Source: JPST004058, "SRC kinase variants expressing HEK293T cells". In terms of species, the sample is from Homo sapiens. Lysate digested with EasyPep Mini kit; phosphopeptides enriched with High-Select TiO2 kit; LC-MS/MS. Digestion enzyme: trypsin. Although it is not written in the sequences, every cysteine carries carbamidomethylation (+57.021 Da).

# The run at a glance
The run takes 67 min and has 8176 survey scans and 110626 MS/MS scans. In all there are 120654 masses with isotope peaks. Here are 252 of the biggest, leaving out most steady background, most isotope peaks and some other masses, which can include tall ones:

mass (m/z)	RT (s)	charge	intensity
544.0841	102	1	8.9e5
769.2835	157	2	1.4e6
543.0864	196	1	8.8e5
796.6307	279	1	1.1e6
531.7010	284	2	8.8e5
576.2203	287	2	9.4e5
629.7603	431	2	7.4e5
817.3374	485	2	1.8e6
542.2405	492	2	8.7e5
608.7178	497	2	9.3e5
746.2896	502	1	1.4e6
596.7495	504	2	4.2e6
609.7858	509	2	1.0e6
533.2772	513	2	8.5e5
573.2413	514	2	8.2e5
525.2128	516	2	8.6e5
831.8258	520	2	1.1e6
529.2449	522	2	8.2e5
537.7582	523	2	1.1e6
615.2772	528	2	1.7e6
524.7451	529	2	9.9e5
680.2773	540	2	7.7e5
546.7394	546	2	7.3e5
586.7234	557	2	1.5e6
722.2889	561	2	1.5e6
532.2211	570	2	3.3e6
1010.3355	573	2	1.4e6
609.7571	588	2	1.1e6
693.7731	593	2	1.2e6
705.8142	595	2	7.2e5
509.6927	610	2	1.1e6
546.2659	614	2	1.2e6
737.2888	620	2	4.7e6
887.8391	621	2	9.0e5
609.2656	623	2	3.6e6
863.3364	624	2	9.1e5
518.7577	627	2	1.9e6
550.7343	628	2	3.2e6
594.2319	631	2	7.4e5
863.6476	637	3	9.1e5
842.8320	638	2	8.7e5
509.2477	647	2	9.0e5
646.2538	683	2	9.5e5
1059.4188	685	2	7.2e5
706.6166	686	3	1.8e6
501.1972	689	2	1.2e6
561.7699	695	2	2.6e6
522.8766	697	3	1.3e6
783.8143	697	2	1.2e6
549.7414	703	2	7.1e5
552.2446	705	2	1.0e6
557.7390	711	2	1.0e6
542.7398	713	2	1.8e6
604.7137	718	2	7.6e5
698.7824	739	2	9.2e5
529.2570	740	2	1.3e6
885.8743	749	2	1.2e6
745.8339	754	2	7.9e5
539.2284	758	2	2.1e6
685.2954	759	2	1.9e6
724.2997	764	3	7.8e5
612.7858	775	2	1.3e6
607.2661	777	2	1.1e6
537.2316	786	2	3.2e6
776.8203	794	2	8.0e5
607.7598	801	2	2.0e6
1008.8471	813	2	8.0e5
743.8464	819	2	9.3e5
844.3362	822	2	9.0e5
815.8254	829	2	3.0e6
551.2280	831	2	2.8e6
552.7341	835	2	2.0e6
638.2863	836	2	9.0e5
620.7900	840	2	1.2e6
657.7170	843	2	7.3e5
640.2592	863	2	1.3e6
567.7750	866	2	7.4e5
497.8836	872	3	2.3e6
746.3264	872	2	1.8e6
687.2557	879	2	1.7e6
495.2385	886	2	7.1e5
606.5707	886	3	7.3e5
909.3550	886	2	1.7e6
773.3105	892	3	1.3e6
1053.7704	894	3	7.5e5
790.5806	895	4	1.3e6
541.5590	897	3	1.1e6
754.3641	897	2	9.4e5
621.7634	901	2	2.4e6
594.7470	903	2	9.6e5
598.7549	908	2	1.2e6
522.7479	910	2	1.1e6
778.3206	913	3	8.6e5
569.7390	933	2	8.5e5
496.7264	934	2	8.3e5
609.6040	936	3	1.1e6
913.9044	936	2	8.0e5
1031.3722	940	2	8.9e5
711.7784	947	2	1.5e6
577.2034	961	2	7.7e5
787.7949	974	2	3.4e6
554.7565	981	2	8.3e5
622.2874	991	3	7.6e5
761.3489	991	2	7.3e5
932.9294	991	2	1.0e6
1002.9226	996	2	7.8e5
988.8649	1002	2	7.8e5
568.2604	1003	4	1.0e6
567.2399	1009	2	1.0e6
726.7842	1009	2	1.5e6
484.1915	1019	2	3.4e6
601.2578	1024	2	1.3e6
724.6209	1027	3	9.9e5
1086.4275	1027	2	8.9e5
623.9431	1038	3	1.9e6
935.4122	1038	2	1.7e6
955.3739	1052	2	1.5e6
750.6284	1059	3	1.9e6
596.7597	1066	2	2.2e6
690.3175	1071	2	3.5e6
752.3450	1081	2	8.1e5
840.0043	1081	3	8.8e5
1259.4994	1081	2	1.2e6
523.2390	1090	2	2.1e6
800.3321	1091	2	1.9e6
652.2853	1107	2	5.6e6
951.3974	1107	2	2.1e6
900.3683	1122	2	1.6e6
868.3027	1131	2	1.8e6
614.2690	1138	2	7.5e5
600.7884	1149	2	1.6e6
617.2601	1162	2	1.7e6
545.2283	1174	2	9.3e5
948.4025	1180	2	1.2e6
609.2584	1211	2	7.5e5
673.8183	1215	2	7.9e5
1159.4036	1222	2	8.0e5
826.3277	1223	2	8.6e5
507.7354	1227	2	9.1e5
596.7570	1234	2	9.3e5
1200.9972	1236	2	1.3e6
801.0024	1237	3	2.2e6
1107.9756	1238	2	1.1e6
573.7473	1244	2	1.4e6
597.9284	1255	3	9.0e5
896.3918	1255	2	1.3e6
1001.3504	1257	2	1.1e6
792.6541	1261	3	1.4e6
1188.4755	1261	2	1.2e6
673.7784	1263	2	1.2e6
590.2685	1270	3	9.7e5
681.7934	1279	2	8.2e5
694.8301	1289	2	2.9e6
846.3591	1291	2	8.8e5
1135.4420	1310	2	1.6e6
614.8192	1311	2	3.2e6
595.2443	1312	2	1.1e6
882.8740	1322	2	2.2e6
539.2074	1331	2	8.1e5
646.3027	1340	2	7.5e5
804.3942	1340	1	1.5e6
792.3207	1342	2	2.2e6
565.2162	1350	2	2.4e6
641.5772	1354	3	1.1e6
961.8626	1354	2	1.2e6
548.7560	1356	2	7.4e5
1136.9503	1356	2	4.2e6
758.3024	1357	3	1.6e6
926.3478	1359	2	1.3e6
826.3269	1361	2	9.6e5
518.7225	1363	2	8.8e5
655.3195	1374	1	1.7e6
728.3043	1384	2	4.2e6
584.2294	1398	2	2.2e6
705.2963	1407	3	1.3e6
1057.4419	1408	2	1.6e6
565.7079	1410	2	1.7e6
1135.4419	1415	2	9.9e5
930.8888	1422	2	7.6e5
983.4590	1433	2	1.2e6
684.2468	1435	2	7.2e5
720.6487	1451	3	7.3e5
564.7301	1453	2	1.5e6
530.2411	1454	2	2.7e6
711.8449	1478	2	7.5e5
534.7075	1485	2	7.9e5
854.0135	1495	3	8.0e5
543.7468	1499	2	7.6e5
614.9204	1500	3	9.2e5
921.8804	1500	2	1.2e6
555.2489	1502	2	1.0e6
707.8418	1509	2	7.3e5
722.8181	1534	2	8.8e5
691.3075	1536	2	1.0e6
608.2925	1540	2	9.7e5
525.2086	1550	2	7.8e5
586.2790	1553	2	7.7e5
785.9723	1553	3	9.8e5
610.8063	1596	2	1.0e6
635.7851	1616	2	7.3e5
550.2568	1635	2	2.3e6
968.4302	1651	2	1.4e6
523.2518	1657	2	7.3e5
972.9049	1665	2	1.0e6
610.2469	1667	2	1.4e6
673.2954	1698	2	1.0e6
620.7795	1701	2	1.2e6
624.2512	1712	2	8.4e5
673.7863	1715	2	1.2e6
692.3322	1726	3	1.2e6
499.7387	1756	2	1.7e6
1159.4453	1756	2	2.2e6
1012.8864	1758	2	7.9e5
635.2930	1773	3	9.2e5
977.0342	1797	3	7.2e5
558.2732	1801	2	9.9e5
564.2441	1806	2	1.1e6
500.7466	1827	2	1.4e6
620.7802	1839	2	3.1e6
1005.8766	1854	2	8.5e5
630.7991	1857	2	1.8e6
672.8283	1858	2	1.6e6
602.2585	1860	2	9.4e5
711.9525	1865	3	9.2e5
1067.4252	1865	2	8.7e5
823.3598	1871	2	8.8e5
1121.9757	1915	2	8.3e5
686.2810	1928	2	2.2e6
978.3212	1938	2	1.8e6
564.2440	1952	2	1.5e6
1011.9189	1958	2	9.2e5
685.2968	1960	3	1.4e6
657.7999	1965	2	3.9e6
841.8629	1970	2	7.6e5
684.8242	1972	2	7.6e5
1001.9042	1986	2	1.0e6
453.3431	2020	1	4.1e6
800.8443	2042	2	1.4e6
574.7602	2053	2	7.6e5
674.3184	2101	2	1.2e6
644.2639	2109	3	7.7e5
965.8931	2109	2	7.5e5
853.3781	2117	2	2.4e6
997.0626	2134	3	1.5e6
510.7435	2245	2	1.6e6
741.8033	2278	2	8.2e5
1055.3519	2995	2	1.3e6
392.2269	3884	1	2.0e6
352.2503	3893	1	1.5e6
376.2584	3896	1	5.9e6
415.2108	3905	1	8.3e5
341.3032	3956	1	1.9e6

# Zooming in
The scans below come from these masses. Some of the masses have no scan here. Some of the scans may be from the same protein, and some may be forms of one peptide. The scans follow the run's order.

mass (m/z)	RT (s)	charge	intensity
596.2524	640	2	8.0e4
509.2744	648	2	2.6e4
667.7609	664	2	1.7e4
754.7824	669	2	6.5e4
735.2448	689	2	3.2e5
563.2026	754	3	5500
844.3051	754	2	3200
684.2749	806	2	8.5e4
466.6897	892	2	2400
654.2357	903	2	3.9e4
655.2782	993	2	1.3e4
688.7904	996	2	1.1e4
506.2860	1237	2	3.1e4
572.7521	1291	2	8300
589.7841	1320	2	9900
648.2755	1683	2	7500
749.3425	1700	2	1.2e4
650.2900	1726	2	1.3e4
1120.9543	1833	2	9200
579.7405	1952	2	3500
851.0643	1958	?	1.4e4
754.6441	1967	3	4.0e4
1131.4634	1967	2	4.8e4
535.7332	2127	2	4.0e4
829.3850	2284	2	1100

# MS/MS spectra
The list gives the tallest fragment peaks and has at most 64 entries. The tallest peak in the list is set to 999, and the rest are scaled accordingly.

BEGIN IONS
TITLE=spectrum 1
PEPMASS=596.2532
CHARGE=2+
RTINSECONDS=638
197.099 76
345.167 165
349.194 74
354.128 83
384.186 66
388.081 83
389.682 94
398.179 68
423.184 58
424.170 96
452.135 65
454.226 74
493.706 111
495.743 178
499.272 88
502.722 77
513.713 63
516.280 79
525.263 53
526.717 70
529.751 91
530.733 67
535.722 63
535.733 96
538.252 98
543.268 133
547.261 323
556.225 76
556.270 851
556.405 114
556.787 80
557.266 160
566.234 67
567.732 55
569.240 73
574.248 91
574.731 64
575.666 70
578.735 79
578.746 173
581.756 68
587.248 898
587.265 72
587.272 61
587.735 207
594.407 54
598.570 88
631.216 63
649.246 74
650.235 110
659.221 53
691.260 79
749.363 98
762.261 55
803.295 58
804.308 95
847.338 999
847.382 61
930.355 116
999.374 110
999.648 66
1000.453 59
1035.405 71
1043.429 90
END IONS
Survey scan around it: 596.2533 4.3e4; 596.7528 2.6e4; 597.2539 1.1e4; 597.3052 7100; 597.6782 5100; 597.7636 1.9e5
Call: MGRPTY[Phospho]GSSR 0.30; alternatively none of these 0.70
From: Transformer-2 protein homolog beta (TRA2B, P62995), if the peptide is right
Fragment matches:
* 649.246 = y5
* 847.338 = y7
* 424.170 = y7^2+
* 530.733 = y9^2+
* 345.167 = b3
* 543.268 = b5
* 930.355 = b8
* 631.216 = y5-H2O
* 493.706 = y8-NH3^2+
* 1043.429 = y9-NH3
* 525.263 = b5-H2O
* 999.374 = b9-H2O
* 547.261 = prec-H3PO4^2+
* 587.248 = prec-H2O^2+
* 587.735 = prec-NH3^2+

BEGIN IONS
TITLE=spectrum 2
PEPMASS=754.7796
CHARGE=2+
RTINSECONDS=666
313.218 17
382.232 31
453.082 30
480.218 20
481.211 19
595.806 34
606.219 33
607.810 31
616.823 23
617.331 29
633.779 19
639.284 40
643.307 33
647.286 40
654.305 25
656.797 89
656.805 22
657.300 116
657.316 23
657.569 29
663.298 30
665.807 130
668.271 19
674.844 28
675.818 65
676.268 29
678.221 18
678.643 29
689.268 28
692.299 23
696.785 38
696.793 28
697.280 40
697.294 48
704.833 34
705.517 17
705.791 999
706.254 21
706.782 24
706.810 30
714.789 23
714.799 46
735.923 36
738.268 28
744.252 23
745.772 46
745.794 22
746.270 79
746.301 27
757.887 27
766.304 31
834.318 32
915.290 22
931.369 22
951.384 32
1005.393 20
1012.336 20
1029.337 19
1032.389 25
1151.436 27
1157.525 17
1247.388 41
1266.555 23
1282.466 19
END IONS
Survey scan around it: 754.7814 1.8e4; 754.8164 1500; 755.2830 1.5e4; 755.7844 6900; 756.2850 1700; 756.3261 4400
Call: RRS[Phospho]PS[Phospho]PY[Phospho]YSR 0.25; alternatively RRS[Phospho]PS[Phospho]PYY[Phospho]SR 0.25; alternatively RRS[Phospho]PS[Phospho]PYYS[Phospho]R 0.05; alternatively none of these 0.45
Same sequence; the site is what is uncertain.
From: Transformer-2 protein homolog beta (TRA2B, P62995) (or a close relative), if the peptide is right
Fragment matches under the best match:
* 1029.337 = y7
* 744.252 = b5
* 1247.388 = b8
* 834.318 = y6-H3PO4
* 931.369 = y7-H3PO4
* 1012.336 = y7-NH3
* 382.232 = b3-H3PO4
* 705.791 = prec-H3PO4^2+
* 745.772 = prec-H2O^2+
* 746.270 = prec-NH3^2+

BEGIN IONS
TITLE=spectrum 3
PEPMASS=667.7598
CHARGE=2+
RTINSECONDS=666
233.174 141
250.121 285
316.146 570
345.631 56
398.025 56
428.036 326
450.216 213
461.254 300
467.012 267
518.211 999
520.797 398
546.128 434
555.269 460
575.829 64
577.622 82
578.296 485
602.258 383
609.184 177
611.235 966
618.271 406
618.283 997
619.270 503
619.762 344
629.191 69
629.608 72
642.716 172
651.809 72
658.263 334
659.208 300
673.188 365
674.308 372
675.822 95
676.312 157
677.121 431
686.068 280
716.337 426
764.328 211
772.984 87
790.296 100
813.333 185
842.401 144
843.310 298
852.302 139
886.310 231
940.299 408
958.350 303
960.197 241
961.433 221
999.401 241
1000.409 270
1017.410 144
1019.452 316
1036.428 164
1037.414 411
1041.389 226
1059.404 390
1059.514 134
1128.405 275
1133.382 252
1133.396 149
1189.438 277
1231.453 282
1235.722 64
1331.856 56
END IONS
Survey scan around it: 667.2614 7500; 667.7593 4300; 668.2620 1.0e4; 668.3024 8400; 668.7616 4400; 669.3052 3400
Call: ARS[Phospho]PS[Phospho]PCPFR 0.60; alternatively none of these 0.40
From: Inositol-trisphosphate 3-kinase B (ITPKB, P27987), if the peptide is right
Fragment matches:
* 676.312 = y5
* 843.310 = y6
* 659.208 = b5
* 842.401 = y7-H3PO4
* 658.263 = b6-H3PO4

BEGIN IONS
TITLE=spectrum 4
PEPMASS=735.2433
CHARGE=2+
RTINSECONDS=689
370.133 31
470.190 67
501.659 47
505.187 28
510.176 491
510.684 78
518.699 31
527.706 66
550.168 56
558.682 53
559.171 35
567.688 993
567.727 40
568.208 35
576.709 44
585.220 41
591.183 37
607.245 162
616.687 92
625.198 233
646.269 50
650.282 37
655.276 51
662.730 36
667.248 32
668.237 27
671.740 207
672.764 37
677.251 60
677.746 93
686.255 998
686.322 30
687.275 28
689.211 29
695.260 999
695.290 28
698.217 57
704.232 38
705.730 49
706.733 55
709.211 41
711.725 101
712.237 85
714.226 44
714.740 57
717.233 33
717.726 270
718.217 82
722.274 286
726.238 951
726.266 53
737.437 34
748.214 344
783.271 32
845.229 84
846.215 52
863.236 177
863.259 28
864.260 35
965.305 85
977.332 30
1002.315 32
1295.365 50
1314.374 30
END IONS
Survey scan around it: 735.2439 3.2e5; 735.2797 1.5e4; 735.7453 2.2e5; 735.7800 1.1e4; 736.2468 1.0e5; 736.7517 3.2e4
Call: GYDDRDY[Phospho]Y[Phospho]SR 0.98
From: Transformer-2 protein homolog beta (TRA2B, P62995)
Fragment matches:
* 505.187 = y3
* 748.214 = y4
* 863.236 = y5
* 510.176 = y6^2+
* 567.688 = y7^2+
* 625.198 = y8^2+
* 706.733 = y9^2+
* 607.245 = b5
* 722.274 = b6
* 965.305 = b7
* 1295.365 = b9
* 845.229 = y5-H2O
* 846.215 = y5-NH3
* 1002.315 = y6-NH3
* 501.659 = y6-NH3^2+
* 558.682 = y7-H2O^2+
* 559.171 = y7-NH3^2+
* 616.687 = y8-NH3^2+
* 698.217 = y9-NH3^2+
* 686.255 = prec-H3PO4^2+
* 726.238 = prec-H2O^2+

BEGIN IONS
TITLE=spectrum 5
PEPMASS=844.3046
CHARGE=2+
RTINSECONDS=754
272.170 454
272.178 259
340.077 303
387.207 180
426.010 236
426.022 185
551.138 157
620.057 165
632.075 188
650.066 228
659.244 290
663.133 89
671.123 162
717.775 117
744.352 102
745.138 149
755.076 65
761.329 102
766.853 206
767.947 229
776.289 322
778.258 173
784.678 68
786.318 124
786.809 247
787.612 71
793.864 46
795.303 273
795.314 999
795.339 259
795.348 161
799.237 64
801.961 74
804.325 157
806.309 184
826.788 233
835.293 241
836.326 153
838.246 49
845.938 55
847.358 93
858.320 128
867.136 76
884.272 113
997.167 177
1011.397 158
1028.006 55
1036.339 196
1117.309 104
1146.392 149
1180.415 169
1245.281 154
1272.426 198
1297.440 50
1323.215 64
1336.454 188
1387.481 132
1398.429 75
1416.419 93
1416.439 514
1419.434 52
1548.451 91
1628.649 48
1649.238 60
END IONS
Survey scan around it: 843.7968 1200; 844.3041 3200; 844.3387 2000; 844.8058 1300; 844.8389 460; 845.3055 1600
Call: HYDQDY[Phospho]Y[Phospho]RDPR 0.98
From: Msx2-interacting protein (SPEN, Q96T58)
Fragment matches:
* 272.170 = y2
* 786.318 = y5
* 1272.426 = y8
* 1387.481 = y9
* 659.244 = b5
* 1416.439 = b9
* 884.272 = b6-H2O
* 1398.429 = b9-H2O
* 795.314 = prec-H3PO4^2+
* 835.293 = prec-H2O^2+

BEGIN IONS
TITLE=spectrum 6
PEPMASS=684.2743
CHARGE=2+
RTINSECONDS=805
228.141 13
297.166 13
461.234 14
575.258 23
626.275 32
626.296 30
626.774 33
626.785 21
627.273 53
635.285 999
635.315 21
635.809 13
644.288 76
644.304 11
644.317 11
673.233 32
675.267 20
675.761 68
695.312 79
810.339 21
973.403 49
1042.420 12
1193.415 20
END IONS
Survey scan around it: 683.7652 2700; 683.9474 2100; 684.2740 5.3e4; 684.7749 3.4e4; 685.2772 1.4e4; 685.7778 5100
Call: RAS[Phospho]YDYNQDR 0.99
From: Msx2-interacting protein (SPEN, Q96T58)
Fragment matches:
* 695.312 = y5
* 810.339 = y6
* 973.403 = y7
* 673.233 = b5
* 1193.415 = b9
* 1042.420 = y8-H3PO4
* 297.166 = b3-H3PO4
* 575.258 = b5-H3PO4
* 635.285 = prec-H3PO4^2+
* 675.267 = prec-H2O^2+
* 675.761 = prec-NH3^2+

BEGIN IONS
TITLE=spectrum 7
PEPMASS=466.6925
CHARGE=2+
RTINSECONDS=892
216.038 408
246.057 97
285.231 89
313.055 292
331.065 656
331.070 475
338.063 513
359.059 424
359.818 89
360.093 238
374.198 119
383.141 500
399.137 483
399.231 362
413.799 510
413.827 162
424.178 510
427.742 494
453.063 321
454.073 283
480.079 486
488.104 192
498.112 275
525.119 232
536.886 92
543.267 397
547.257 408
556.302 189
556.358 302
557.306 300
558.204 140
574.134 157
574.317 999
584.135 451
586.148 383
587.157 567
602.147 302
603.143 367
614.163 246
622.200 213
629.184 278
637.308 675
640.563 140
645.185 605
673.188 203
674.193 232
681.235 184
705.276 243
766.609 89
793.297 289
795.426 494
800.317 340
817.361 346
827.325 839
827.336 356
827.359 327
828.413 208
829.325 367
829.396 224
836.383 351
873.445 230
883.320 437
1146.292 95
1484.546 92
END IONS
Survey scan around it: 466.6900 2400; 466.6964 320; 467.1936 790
Call: DY[Phospho]ENAIK 0.99
From: Serine/threonine-protein phosphatase 5 (PPP5C, P53041)
Fragment matches:
* 574.317 = y5
* 817.361 = y6
* 359.059 = b2
* 488.104 = b3
* 602.147 = b4
* 673.188 = b5
* 556.302 = y5-H2O
* 800.317 = y6-NH3
* 584.135 = b4-H2O
* 331.070 = a2
* 645.185 = a5

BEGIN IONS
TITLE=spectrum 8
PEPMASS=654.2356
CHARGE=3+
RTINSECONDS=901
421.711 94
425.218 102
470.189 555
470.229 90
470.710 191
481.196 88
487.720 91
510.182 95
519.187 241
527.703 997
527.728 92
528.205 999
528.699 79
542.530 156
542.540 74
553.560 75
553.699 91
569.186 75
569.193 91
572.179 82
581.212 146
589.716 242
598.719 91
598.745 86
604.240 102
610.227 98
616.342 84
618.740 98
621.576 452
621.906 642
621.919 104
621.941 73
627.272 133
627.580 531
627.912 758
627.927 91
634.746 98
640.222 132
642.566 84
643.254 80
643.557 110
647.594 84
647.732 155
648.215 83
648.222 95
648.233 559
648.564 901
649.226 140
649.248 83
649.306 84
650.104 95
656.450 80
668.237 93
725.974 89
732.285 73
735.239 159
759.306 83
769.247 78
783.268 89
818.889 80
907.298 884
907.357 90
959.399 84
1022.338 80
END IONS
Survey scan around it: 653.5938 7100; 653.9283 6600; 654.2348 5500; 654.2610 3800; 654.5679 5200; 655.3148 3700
Call: GYDRGY[Phospho]DDRDY[Phospho]YSR 0.55; alternatively GYDRGY[Phospho]DDRDYY[Phospho]SR 0.25; alternatively GY[Phospho]DRGYDDRDY[Phospho]YSR 0.05; alternatively none of these 0.15
Same sequence; the site is what is uncertain.
From: Transformer-2 protein homolog beta (TRA2B, P62995)
Fragment matches under the best match:
* 425.218 = y3
* 668.237 = y4
* 783.268 = y5
* 470.189 = y6^2+
* 527.703 = y7^2+
* 735.239 = y10^2+
* 542.530 = y11^3+
* 907.298 = b7
* 1022.338 = b8
* 589.716 = b9^2+
* 519.187 = y7-NH3^2+
* 581.212 = b9-NH3^2+
* 621.576 = prec-H3PO4^3+
* 648.233 = prec-H2O^3+
* 648.564 = prec-NH3^3+
* 528.205 = y7^2+ isotope
* 621.906 = prec-H3PO4^3+ isotope

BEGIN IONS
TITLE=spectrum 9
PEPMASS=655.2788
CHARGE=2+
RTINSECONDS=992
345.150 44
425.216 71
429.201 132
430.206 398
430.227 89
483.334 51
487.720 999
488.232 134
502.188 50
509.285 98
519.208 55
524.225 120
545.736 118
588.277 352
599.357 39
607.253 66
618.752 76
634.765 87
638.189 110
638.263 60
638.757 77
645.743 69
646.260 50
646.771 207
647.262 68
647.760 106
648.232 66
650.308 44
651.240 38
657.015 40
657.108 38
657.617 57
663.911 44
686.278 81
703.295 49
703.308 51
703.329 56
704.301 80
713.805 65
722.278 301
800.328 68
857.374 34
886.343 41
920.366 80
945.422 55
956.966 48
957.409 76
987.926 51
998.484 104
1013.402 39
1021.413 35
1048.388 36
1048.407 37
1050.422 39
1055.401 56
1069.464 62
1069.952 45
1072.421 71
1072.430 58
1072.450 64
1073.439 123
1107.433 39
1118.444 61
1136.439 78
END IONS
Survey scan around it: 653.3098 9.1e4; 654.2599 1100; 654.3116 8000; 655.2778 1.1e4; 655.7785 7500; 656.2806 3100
Against scan 4, the neutral mass is about 159.93 Da lighter. Recurring here: that scan's b5 and b6. Shifted by that mass, divided by the ion's charge: scan 4's y4 to 588.277, y5 to 703.308, y6^2+ to 430.206, y7^2+ to 487.720.
Call: GYDDRDYYSR 0.99
From: Transformer-2 protein homolog beta (TRA2B, P62995)
Fragment matches:
* 425.216 = y3
* 588.277 = y4
* 703.308 = y5
* 430.206 = y6^2+
* 487.720 = y7^2+
* 607.253 = b5
* 722.278 = b6
* 1048.407 = b8
* 686.278 = y5-NH3
* 957.409 = y7-NH3
* 1072.430 = y8-NH3
* 646.260 = prec-H2O^2+
* 646.771 = prec-NH3^2+
* 502.188 = int. DDRD

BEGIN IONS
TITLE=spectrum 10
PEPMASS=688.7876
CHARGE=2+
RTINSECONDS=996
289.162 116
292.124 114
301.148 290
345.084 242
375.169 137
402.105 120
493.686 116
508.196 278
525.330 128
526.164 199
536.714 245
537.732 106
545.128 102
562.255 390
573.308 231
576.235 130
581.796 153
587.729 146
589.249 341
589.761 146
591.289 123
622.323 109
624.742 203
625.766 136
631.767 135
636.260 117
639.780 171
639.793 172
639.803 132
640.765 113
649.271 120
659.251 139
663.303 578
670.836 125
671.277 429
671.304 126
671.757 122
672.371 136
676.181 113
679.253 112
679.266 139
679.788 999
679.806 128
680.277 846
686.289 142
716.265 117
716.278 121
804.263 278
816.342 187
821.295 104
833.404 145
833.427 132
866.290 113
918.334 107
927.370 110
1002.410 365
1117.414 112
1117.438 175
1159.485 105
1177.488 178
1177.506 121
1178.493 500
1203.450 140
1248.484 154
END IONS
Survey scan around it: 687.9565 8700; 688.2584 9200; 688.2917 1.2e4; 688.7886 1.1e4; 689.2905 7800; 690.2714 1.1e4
Call: KMDGEY[Phospho]LGNNR 0.99
From: Msx2-interacting protein (SPEN, Q96T58)
Fragment matches:
* 289.162 = y2
* 573.308 = y5
* 816.342 = y6
* 1002.410 = y8
* 1117.438 = y9
* 1248.484 = y10
* 624.742 = y10^2+
* 375.169 = b3
* 804.263 = b6
* 927.370 = y7-H2O
* 639.803 = prec-H3PO4^2+
* 679.788 = prec-H2O^2+
* 680.277 = prec-NH3^2+
* 545.128 = int. DGEY[Phospho]

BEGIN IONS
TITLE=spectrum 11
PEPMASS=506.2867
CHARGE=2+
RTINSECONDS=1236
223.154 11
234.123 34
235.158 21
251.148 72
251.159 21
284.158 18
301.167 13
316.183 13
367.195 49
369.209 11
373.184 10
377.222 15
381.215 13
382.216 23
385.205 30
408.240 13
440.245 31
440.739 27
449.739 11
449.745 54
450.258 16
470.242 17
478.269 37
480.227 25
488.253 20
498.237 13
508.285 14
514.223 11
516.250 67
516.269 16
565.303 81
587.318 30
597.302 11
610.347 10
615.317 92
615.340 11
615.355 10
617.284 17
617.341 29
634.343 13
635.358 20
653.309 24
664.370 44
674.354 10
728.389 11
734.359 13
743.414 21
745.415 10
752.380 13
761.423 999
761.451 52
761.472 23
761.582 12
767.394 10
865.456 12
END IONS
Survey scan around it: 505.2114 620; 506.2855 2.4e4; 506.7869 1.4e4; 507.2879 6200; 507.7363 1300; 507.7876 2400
Call: IHPVSTMVK 0.99
From: L-lactate dehydrogenase B chain (LDHB, P07195)
Fragment matches:
* 377.222 = y3
* 478.269 = y4
* 565.303 = y5
* 664.370 = y6
* 761.423 = y7
* 381.215 = y7^2+
* 449.745 = y8^2+
* 251.148 = b2
* 865.456 = b8
* 743.414 = y7-H2O
* 440.739 = y8-H2O^2+
* 617.341 = b6-H2O
* 223.154 = a2
* 284.158 = int. PVS
* 385.205 = int. PVST
* 516.250 = int. PVSTM
* 615.317 = int. PVSTMV

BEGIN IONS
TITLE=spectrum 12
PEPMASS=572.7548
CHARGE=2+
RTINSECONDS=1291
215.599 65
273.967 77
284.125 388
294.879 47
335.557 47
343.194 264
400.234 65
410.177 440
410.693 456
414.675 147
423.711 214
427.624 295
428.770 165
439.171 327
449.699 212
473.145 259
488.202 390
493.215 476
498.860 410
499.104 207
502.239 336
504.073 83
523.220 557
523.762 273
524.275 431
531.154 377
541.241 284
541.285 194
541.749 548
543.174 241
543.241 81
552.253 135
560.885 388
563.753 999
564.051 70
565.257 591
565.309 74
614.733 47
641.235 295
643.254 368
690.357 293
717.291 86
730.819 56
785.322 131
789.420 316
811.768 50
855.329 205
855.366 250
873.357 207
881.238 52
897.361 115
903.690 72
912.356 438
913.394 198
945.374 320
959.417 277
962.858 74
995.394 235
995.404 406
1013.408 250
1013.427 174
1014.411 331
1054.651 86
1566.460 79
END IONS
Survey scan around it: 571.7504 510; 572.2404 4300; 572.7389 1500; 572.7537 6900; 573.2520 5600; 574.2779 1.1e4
Call: RPEGTY[Phospho]AGTL 0.90
From: Nucleus accumbens-associated protein 2 (NACC2, Q96BF6)
Fragment matches:
* 855.329 = b7
* 912.356 = b8
* 1013.408 = b9
* 343.194 = y4-H2O
* 995.394 = b9-H2O
* 523.762 = prec-H3PO4^2+
* 563.753 = prec-H2O^2+

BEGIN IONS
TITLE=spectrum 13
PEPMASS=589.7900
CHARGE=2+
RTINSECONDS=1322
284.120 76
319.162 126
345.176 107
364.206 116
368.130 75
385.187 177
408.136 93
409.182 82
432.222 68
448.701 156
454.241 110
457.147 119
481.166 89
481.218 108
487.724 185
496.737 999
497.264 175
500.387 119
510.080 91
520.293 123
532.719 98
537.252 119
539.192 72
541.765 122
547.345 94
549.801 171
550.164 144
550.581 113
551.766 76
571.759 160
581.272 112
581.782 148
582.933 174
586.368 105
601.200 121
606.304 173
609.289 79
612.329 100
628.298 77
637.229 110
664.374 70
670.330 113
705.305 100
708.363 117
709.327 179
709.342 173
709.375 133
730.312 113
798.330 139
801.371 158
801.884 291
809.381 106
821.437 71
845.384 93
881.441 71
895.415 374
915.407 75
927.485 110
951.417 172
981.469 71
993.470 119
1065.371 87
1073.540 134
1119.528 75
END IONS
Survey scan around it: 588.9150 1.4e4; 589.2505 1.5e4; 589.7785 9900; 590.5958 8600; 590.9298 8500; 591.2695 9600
Call: RAPEPLY[Phospho]PR 0.90
From: DnaJ homolog subfamily B member 5 (DNAJB5, O75953)
Fragment matches:
* 628.298 = y4
* 951.417 = y7
* 454.241 = b4
* 664.374 = b6
* 581.272 = prec-NH3^2+

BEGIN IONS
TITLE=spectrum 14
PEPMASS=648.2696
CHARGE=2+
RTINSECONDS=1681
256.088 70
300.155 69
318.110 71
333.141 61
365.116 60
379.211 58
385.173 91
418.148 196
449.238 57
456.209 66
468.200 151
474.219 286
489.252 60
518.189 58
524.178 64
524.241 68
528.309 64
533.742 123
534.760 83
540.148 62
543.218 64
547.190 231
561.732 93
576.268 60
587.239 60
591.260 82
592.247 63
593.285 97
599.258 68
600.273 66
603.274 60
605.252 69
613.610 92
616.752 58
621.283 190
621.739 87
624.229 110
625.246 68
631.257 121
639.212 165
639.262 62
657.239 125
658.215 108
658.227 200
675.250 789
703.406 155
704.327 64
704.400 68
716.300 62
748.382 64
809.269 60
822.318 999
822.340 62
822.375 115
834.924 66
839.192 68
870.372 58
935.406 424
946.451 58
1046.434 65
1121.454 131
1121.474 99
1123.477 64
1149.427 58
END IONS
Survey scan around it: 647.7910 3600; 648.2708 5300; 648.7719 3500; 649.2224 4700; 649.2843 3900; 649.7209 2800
Call: SSGELFQEY[Phospho]R 0.99
From: Msx2-interacting protein (SPEN, Q96T58)
Fragment matches:
* 418.148 = y2
* 547.190 = y3
* 675.250 = y4
* 822.318 = y5
* 935.406 = y6
* 468.200 = y6^2+
* 1121.474 = y8
* 474.219 = b5
* 621.283 = b6
* 657.239 = y4-H2O
* 658.227 = y4-NH3
* 1046.434 = y7-H2O
* 456.209 = b5-H2O
* 603.274 = b6-H2O
* 639.262 = prec-H2O^2+
* 300.155 = int. GEL

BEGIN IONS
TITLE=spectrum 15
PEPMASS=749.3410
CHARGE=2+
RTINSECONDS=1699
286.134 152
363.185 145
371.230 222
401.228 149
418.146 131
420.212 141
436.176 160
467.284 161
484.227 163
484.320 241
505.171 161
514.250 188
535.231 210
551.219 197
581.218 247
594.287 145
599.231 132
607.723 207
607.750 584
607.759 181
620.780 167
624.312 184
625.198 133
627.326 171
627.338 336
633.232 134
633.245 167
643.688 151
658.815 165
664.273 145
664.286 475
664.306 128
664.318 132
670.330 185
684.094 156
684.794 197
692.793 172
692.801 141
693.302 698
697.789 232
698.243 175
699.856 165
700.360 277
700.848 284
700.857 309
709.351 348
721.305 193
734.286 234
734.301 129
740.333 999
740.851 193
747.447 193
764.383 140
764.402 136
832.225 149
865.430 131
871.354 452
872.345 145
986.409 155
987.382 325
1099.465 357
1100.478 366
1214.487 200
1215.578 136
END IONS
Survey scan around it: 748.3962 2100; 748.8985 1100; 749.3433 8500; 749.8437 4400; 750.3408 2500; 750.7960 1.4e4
Call: IGIDIDHTQSY[Phospho]R 0.99
From: Msx2-interacting protein (SPEN, Q96T58)
Fragment matches:
* 418.146 = y2
* 505.171 = y3
* 633.245 = y4
* 734.286 = y5
* 871.354 = y6
* 436.176 = y6^2+
* 1099.465 = y8
* 1214.487 = y9
* 607.750 = y9^2+
* 664.286 = y10^2+
* 692.801 = y11^2+
* 627.338 = b6
* 764.402 = b7
* 865.430 = b8
* 599.231 = y9-NH3^2+
* 700.360 = prec-H3PO4^2+
* 740.333 = prec-H2O^2+
* 700.857 = prec-H3PO4^2+ isotope

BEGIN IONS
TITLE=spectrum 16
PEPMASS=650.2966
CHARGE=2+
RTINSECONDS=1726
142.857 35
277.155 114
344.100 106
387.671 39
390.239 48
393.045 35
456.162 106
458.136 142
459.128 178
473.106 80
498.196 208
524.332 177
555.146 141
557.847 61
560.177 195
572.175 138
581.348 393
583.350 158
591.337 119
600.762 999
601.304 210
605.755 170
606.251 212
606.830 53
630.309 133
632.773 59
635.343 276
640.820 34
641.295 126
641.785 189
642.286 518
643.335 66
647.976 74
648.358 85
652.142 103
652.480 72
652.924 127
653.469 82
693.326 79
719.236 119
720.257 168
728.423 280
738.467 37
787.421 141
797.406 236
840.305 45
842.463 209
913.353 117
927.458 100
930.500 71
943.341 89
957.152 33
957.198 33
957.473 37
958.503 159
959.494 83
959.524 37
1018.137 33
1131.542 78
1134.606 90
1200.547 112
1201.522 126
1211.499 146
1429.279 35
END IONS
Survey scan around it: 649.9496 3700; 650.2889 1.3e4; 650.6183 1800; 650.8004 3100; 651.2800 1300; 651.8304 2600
Call: VY[Phospho]DNFGHVIR 0.99
From: Regulator of telomere elongation helicase 1 (RTEL1, Q9NZ71)
Fragment matches:
* 524.332 = y4
* 581.348 = y5
* 728.423 = y6
* 842.463 = y7
* 957.473 = y8
* 600.762 = y9^2+
* 458.136 = b3
* 572.175 = b4
* 719.236 = b5
* 555.146 = b4-NH3
* 498.196 = b8-NH3^2+
* 601.304 = prec-H3PO4^2+
* 641.295 = prec-H2O^2+
* 641.785 = prec-NH3^2+
* 473.106 = int. Y[Phospho]DN

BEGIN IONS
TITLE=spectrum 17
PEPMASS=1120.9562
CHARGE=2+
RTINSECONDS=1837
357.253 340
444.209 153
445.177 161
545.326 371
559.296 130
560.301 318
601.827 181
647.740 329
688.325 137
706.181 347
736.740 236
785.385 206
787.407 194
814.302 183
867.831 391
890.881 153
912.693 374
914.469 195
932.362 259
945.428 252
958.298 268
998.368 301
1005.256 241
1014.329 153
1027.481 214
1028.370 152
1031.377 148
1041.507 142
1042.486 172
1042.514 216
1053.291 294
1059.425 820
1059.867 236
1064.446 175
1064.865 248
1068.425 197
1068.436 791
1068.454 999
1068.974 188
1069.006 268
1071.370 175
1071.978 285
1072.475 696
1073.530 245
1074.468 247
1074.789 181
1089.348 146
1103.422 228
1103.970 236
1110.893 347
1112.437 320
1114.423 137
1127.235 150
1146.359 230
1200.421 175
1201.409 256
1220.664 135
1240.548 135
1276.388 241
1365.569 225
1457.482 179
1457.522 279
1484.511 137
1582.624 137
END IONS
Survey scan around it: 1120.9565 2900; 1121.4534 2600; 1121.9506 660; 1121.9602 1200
Call: SGNWESS[Phospho]EGWGAQPEGAGAQR 0.45; alternatively SGNWES[Phospho]SEGWGAQPEGAGAQR 0.40; alternatively S[Phospho]GNWESSEGWGAQPEGAGAQR 0.10
Same sequence; the site is what is uncertain.
From: Sorting nexin-9 (SNX9, Q9Y5X1)
Fragment matches under the best match:
* 559.296 = y6
* 688.325 = y7
* 785.385 = y8
* 1041.507 = y11
* 445.177 = b4
* 1014.329 = b9
* 1200.421 = b10
* 1068.436 = y20-H2O^2+
* 1071.978 = prec-H3PO4^2+
* 1112.437 = prec-NH3^2+
* 1072.475 = prec-H3PO4^2+ isotope

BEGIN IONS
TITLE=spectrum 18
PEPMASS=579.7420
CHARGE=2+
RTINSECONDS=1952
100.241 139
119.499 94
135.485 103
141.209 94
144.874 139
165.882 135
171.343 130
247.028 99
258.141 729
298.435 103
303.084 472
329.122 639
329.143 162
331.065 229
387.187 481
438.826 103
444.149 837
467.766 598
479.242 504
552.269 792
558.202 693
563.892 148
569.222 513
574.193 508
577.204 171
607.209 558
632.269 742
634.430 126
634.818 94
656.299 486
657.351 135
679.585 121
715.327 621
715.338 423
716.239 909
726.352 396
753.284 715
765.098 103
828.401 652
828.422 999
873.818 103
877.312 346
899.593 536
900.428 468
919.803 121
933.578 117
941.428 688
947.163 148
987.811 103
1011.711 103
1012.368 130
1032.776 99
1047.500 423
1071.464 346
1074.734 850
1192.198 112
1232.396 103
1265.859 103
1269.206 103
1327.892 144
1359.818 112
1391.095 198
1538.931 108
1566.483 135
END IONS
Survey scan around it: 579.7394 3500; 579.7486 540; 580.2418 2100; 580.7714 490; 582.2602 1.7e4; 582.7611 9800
Call: SY[Phospho]LYFEEK 0.98
From: Set1/Ash2 histone methyltransferase complex subunit ASH2 (ASH2L, Q9UBL3)
Fragment matches:
* 552.269 = y4
* 715.327 = y5
* 828.422 = y6
* 1071.464 = y7
* 331.065 = b2
* 444.149 = b3
* 607.209 = b4
* 1012.368 = b7
* 258.141 = y2-H2O
* 387.187 = y3-H2O
* 569.222 = int. YFEE

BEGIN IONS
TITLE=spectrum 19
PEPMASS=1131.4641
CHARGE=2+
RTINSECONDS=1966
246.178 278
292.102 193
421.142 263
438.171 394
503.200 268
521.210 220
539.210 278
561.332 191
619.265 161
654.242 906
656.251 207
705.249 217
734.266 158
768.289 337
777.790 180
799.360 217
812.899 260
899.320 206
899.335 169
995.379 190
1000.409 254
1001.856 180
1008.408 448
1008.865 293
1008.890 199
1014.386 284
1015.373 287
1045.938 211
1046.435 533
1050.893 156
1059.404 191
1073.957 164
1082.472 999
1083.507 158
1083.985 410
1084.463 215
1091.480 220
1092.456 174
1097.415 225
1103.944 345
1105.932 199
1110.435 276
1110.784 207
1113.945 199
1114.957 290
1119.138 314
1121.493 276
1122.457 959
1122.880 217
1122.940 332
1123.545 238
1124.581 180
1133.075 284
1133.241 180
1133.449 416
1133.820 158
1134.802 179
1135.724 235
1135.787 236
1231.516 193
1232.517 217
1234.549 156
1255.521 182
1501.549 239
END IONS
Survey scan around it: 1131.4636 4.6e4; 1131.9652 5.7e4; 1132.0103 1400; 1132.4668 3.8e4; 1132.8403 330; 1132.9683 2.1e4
Call: GNHETDNMNQIY[Phospho]GFEGEVK 0.99
From: Serine/threonine-protein phosphatase 5 (PPP5C, P53041)
Fragment matches:
* 246.178 = y2
* 1008.408 = y8
* 1121.493 = y9
* 1045.938 = y17^2+
* 438.171 = b4
* 539.210 = b5
* 654.242 = b6
* 768.289 = b7
* 899.335 = b8
* 777.790 = b13^2+
* 1008.865 = b17^2+
* 1231.516 = y10-H2O
* 1232.517 = y10-NH3
* 292.102 = b3-NH3
* 421.142 = b4-NH3
* 521.210 = b5-H2O
* 995.379 = b9-H2O
* 1082.472 = prec-H3PO4^2+
* 1122.457 = prec-H2O^2+
* 1122.940 = prec-NH3^2+

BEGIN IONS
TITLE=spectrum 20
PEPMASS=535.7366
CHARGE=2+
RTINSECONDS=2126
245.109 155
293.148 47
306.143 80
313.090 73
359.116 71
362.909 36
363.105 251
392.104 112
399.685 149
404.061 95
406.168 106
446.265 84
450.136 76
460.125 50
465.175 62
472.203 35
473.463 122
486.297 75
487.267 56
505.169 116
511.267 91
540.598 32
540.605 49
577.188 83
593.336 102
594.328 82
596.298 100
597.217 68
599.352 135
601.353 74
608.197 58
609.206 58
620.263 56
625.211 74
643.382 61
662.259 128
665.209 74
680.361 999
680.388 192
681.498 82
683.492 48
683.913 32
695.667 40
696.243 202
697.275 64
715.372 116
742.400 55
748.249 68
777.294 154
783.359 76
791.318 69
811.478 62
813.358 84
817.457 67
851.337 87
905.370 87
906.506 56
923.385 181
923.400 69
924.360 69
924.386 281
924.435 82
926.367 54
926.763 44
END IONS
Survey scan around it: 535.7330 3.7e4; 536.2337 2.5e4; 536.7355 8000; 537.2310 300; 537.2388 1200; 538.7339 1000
Call: FY[Phospho]SFALDK 0.99
From: Msx2-interacting protein (SPEN, Q96T58)
Fragment matches:
* 446.265 = y4
* 593.336 = y5
* 680.361 = y6
* 923.385 = y7
* 625.211 = b4
* 696.243 = b5
* 924.360 = b7
* 245.109 = y2-NH3
* 905.370 = y7-H2O
* 460.125 = b3-H2O
* 791.318 = b6-H2O
* 363.105 = a2
* 450.136 = a3
* 597.217 = a4

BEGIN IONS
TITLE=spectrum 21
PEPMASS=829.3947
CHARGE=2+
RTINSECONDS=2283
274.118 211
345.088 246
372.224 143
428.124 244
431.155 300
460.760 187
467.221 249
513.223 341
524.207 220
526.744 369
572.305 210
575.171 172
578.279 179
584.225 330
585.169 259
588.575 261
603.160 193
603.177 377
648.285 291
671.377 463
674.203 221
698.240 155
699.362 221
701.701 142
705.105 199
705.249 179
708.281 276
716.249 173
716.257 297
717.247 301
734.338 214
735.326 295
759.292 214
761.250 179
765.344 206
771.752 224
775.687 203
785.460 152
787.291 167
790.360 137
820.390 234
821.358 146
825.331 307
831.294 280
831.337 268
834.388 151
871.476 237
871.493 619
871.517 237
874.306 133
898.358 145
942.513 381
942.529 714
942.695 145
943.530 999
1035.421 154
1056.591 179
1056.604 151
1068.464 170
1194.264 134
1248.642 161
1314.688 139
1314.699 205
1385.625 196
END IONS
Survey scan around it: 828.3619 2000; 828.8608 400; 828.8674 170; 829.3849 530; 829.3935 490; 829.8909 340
Call: TY[Phospho]EEIASLVAEQPK 0.98
From: Sorting nexin-9 (SNX9, Q9Y5X1)
Fragment matches:
* 372.224 = y3
* 572.305 = y5
* 671.377 = y6
* 871.493 = y8
* 942.529 = y9
* 345.088 = b2
* 603.177 = b4
* 716.257 = b5
* 787.291 = b6
* 874.306 = b7
* 585.169 = b4-H2O
* 698.240 = b5-H2O
* 1068.464 = b9-H2O
* 820.390 = prec-H2O^2+

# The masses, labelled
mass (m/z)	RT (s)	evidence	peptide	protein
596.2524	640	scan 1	MGRPTY[Phospho]GSSR (only a guess)	TRA2B, if the peptide is right
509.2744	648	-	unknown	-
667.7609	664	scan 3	ARS[Phospho]PS[Phospho]PCPFR (uncertain)	ITPKB, if the peptide is right
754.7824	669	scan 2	RRS[Phospho]PS[Phospho]PY[Phospho]YSR (only a guess)	TRA2B (or a close relative), if the peptide is right
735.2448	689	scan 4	GYDDRDY[Phospho]Y[Phospho]SR	TRA2B
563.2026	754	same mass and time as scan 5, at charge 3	HYDQDY[Phospho]Y[Phospho]RDPR	SPEN
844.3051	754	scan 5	HYDQDY[Phospho]Y[Phospho]RDPR	SPEN
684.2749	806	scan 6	RAS[Phospho]YDYNQDR	SPEN
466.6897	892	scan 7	DY[Phospho]ENAIK	PPP5C
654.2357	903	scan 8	GYDRGY[Phospho]DDRDY[Phospho]YSR (site uncertain)	TRA2B
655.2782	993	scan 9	GYDDRDYYSR	TRA2B
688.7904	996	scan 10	KMDGEY[Phospho]LGNNR	SPEN
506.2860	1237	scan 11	IHPVSTMVK	LDHB
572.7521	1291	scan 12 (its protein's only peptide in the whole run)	RPEGTY[Phospho]AGTL	NACC2 (rests on one peptide)
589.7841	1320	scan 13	RAPEPLY[Phospho]PR	DNAJB5
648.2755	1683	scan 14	SSGELFQEY[Phospho]R	SPEN
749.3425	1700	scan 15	IGIDIDHTQSY[Phospho]R	SPEN
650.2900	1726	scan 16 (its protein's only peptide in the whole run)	VY[Phospho]DNFGHVIR	RTEL1 (rests on one peptide)
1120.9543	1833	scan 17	SGNWESS[Phospho]EGWGAQPEGAGAQR (site uncertain)	SNX9
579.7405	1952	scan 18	SY[Phospho]LYFEEK	ASH2L
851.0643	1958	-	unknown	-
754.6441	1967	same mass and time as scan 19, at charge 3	GNHETDNMNQIY[Phospho]GFEGEVK	PPP5C
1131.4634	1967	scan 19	GNHETDNMNQIY[Phospho]GFEGEVK	PPP5C
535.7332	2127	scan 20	FY[Phospho]SFALDK	SPEN
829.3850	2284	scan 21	TY[Phospho]EEIASLVAEQPK	SNX9

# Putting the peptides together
- Scans 4, 8 and 9: 2 peptides of Transformer-2 protein homolog beta (TRA2B, P62995). These scans cover residues 225-238 of its 288 residues. Scans 1 and 2 may belong here too.
- Scans 5, 6, 10, 14, 15 and 20: 6 peptides of Msx2-interacting protein (SPEN, Q96T58). These scans cover residues 164-174, 495-505, 621-630, 1159-1170, 1431-1438 and 3298-3307 of its 3664 residues.
- Scans 7 and 19: 2 peptides of Serine/threonine-protein phosphatase 5 (PPP5C, P53041). These scans cover residues 43-49 and 302-320 of its 499 residues.
- Scans 17 and 21: 2 peptides of Sorting nexin-9 (SNX9, Q9Y5X1). These scans cover residues 116-136 and 470-483 of its 595 residues.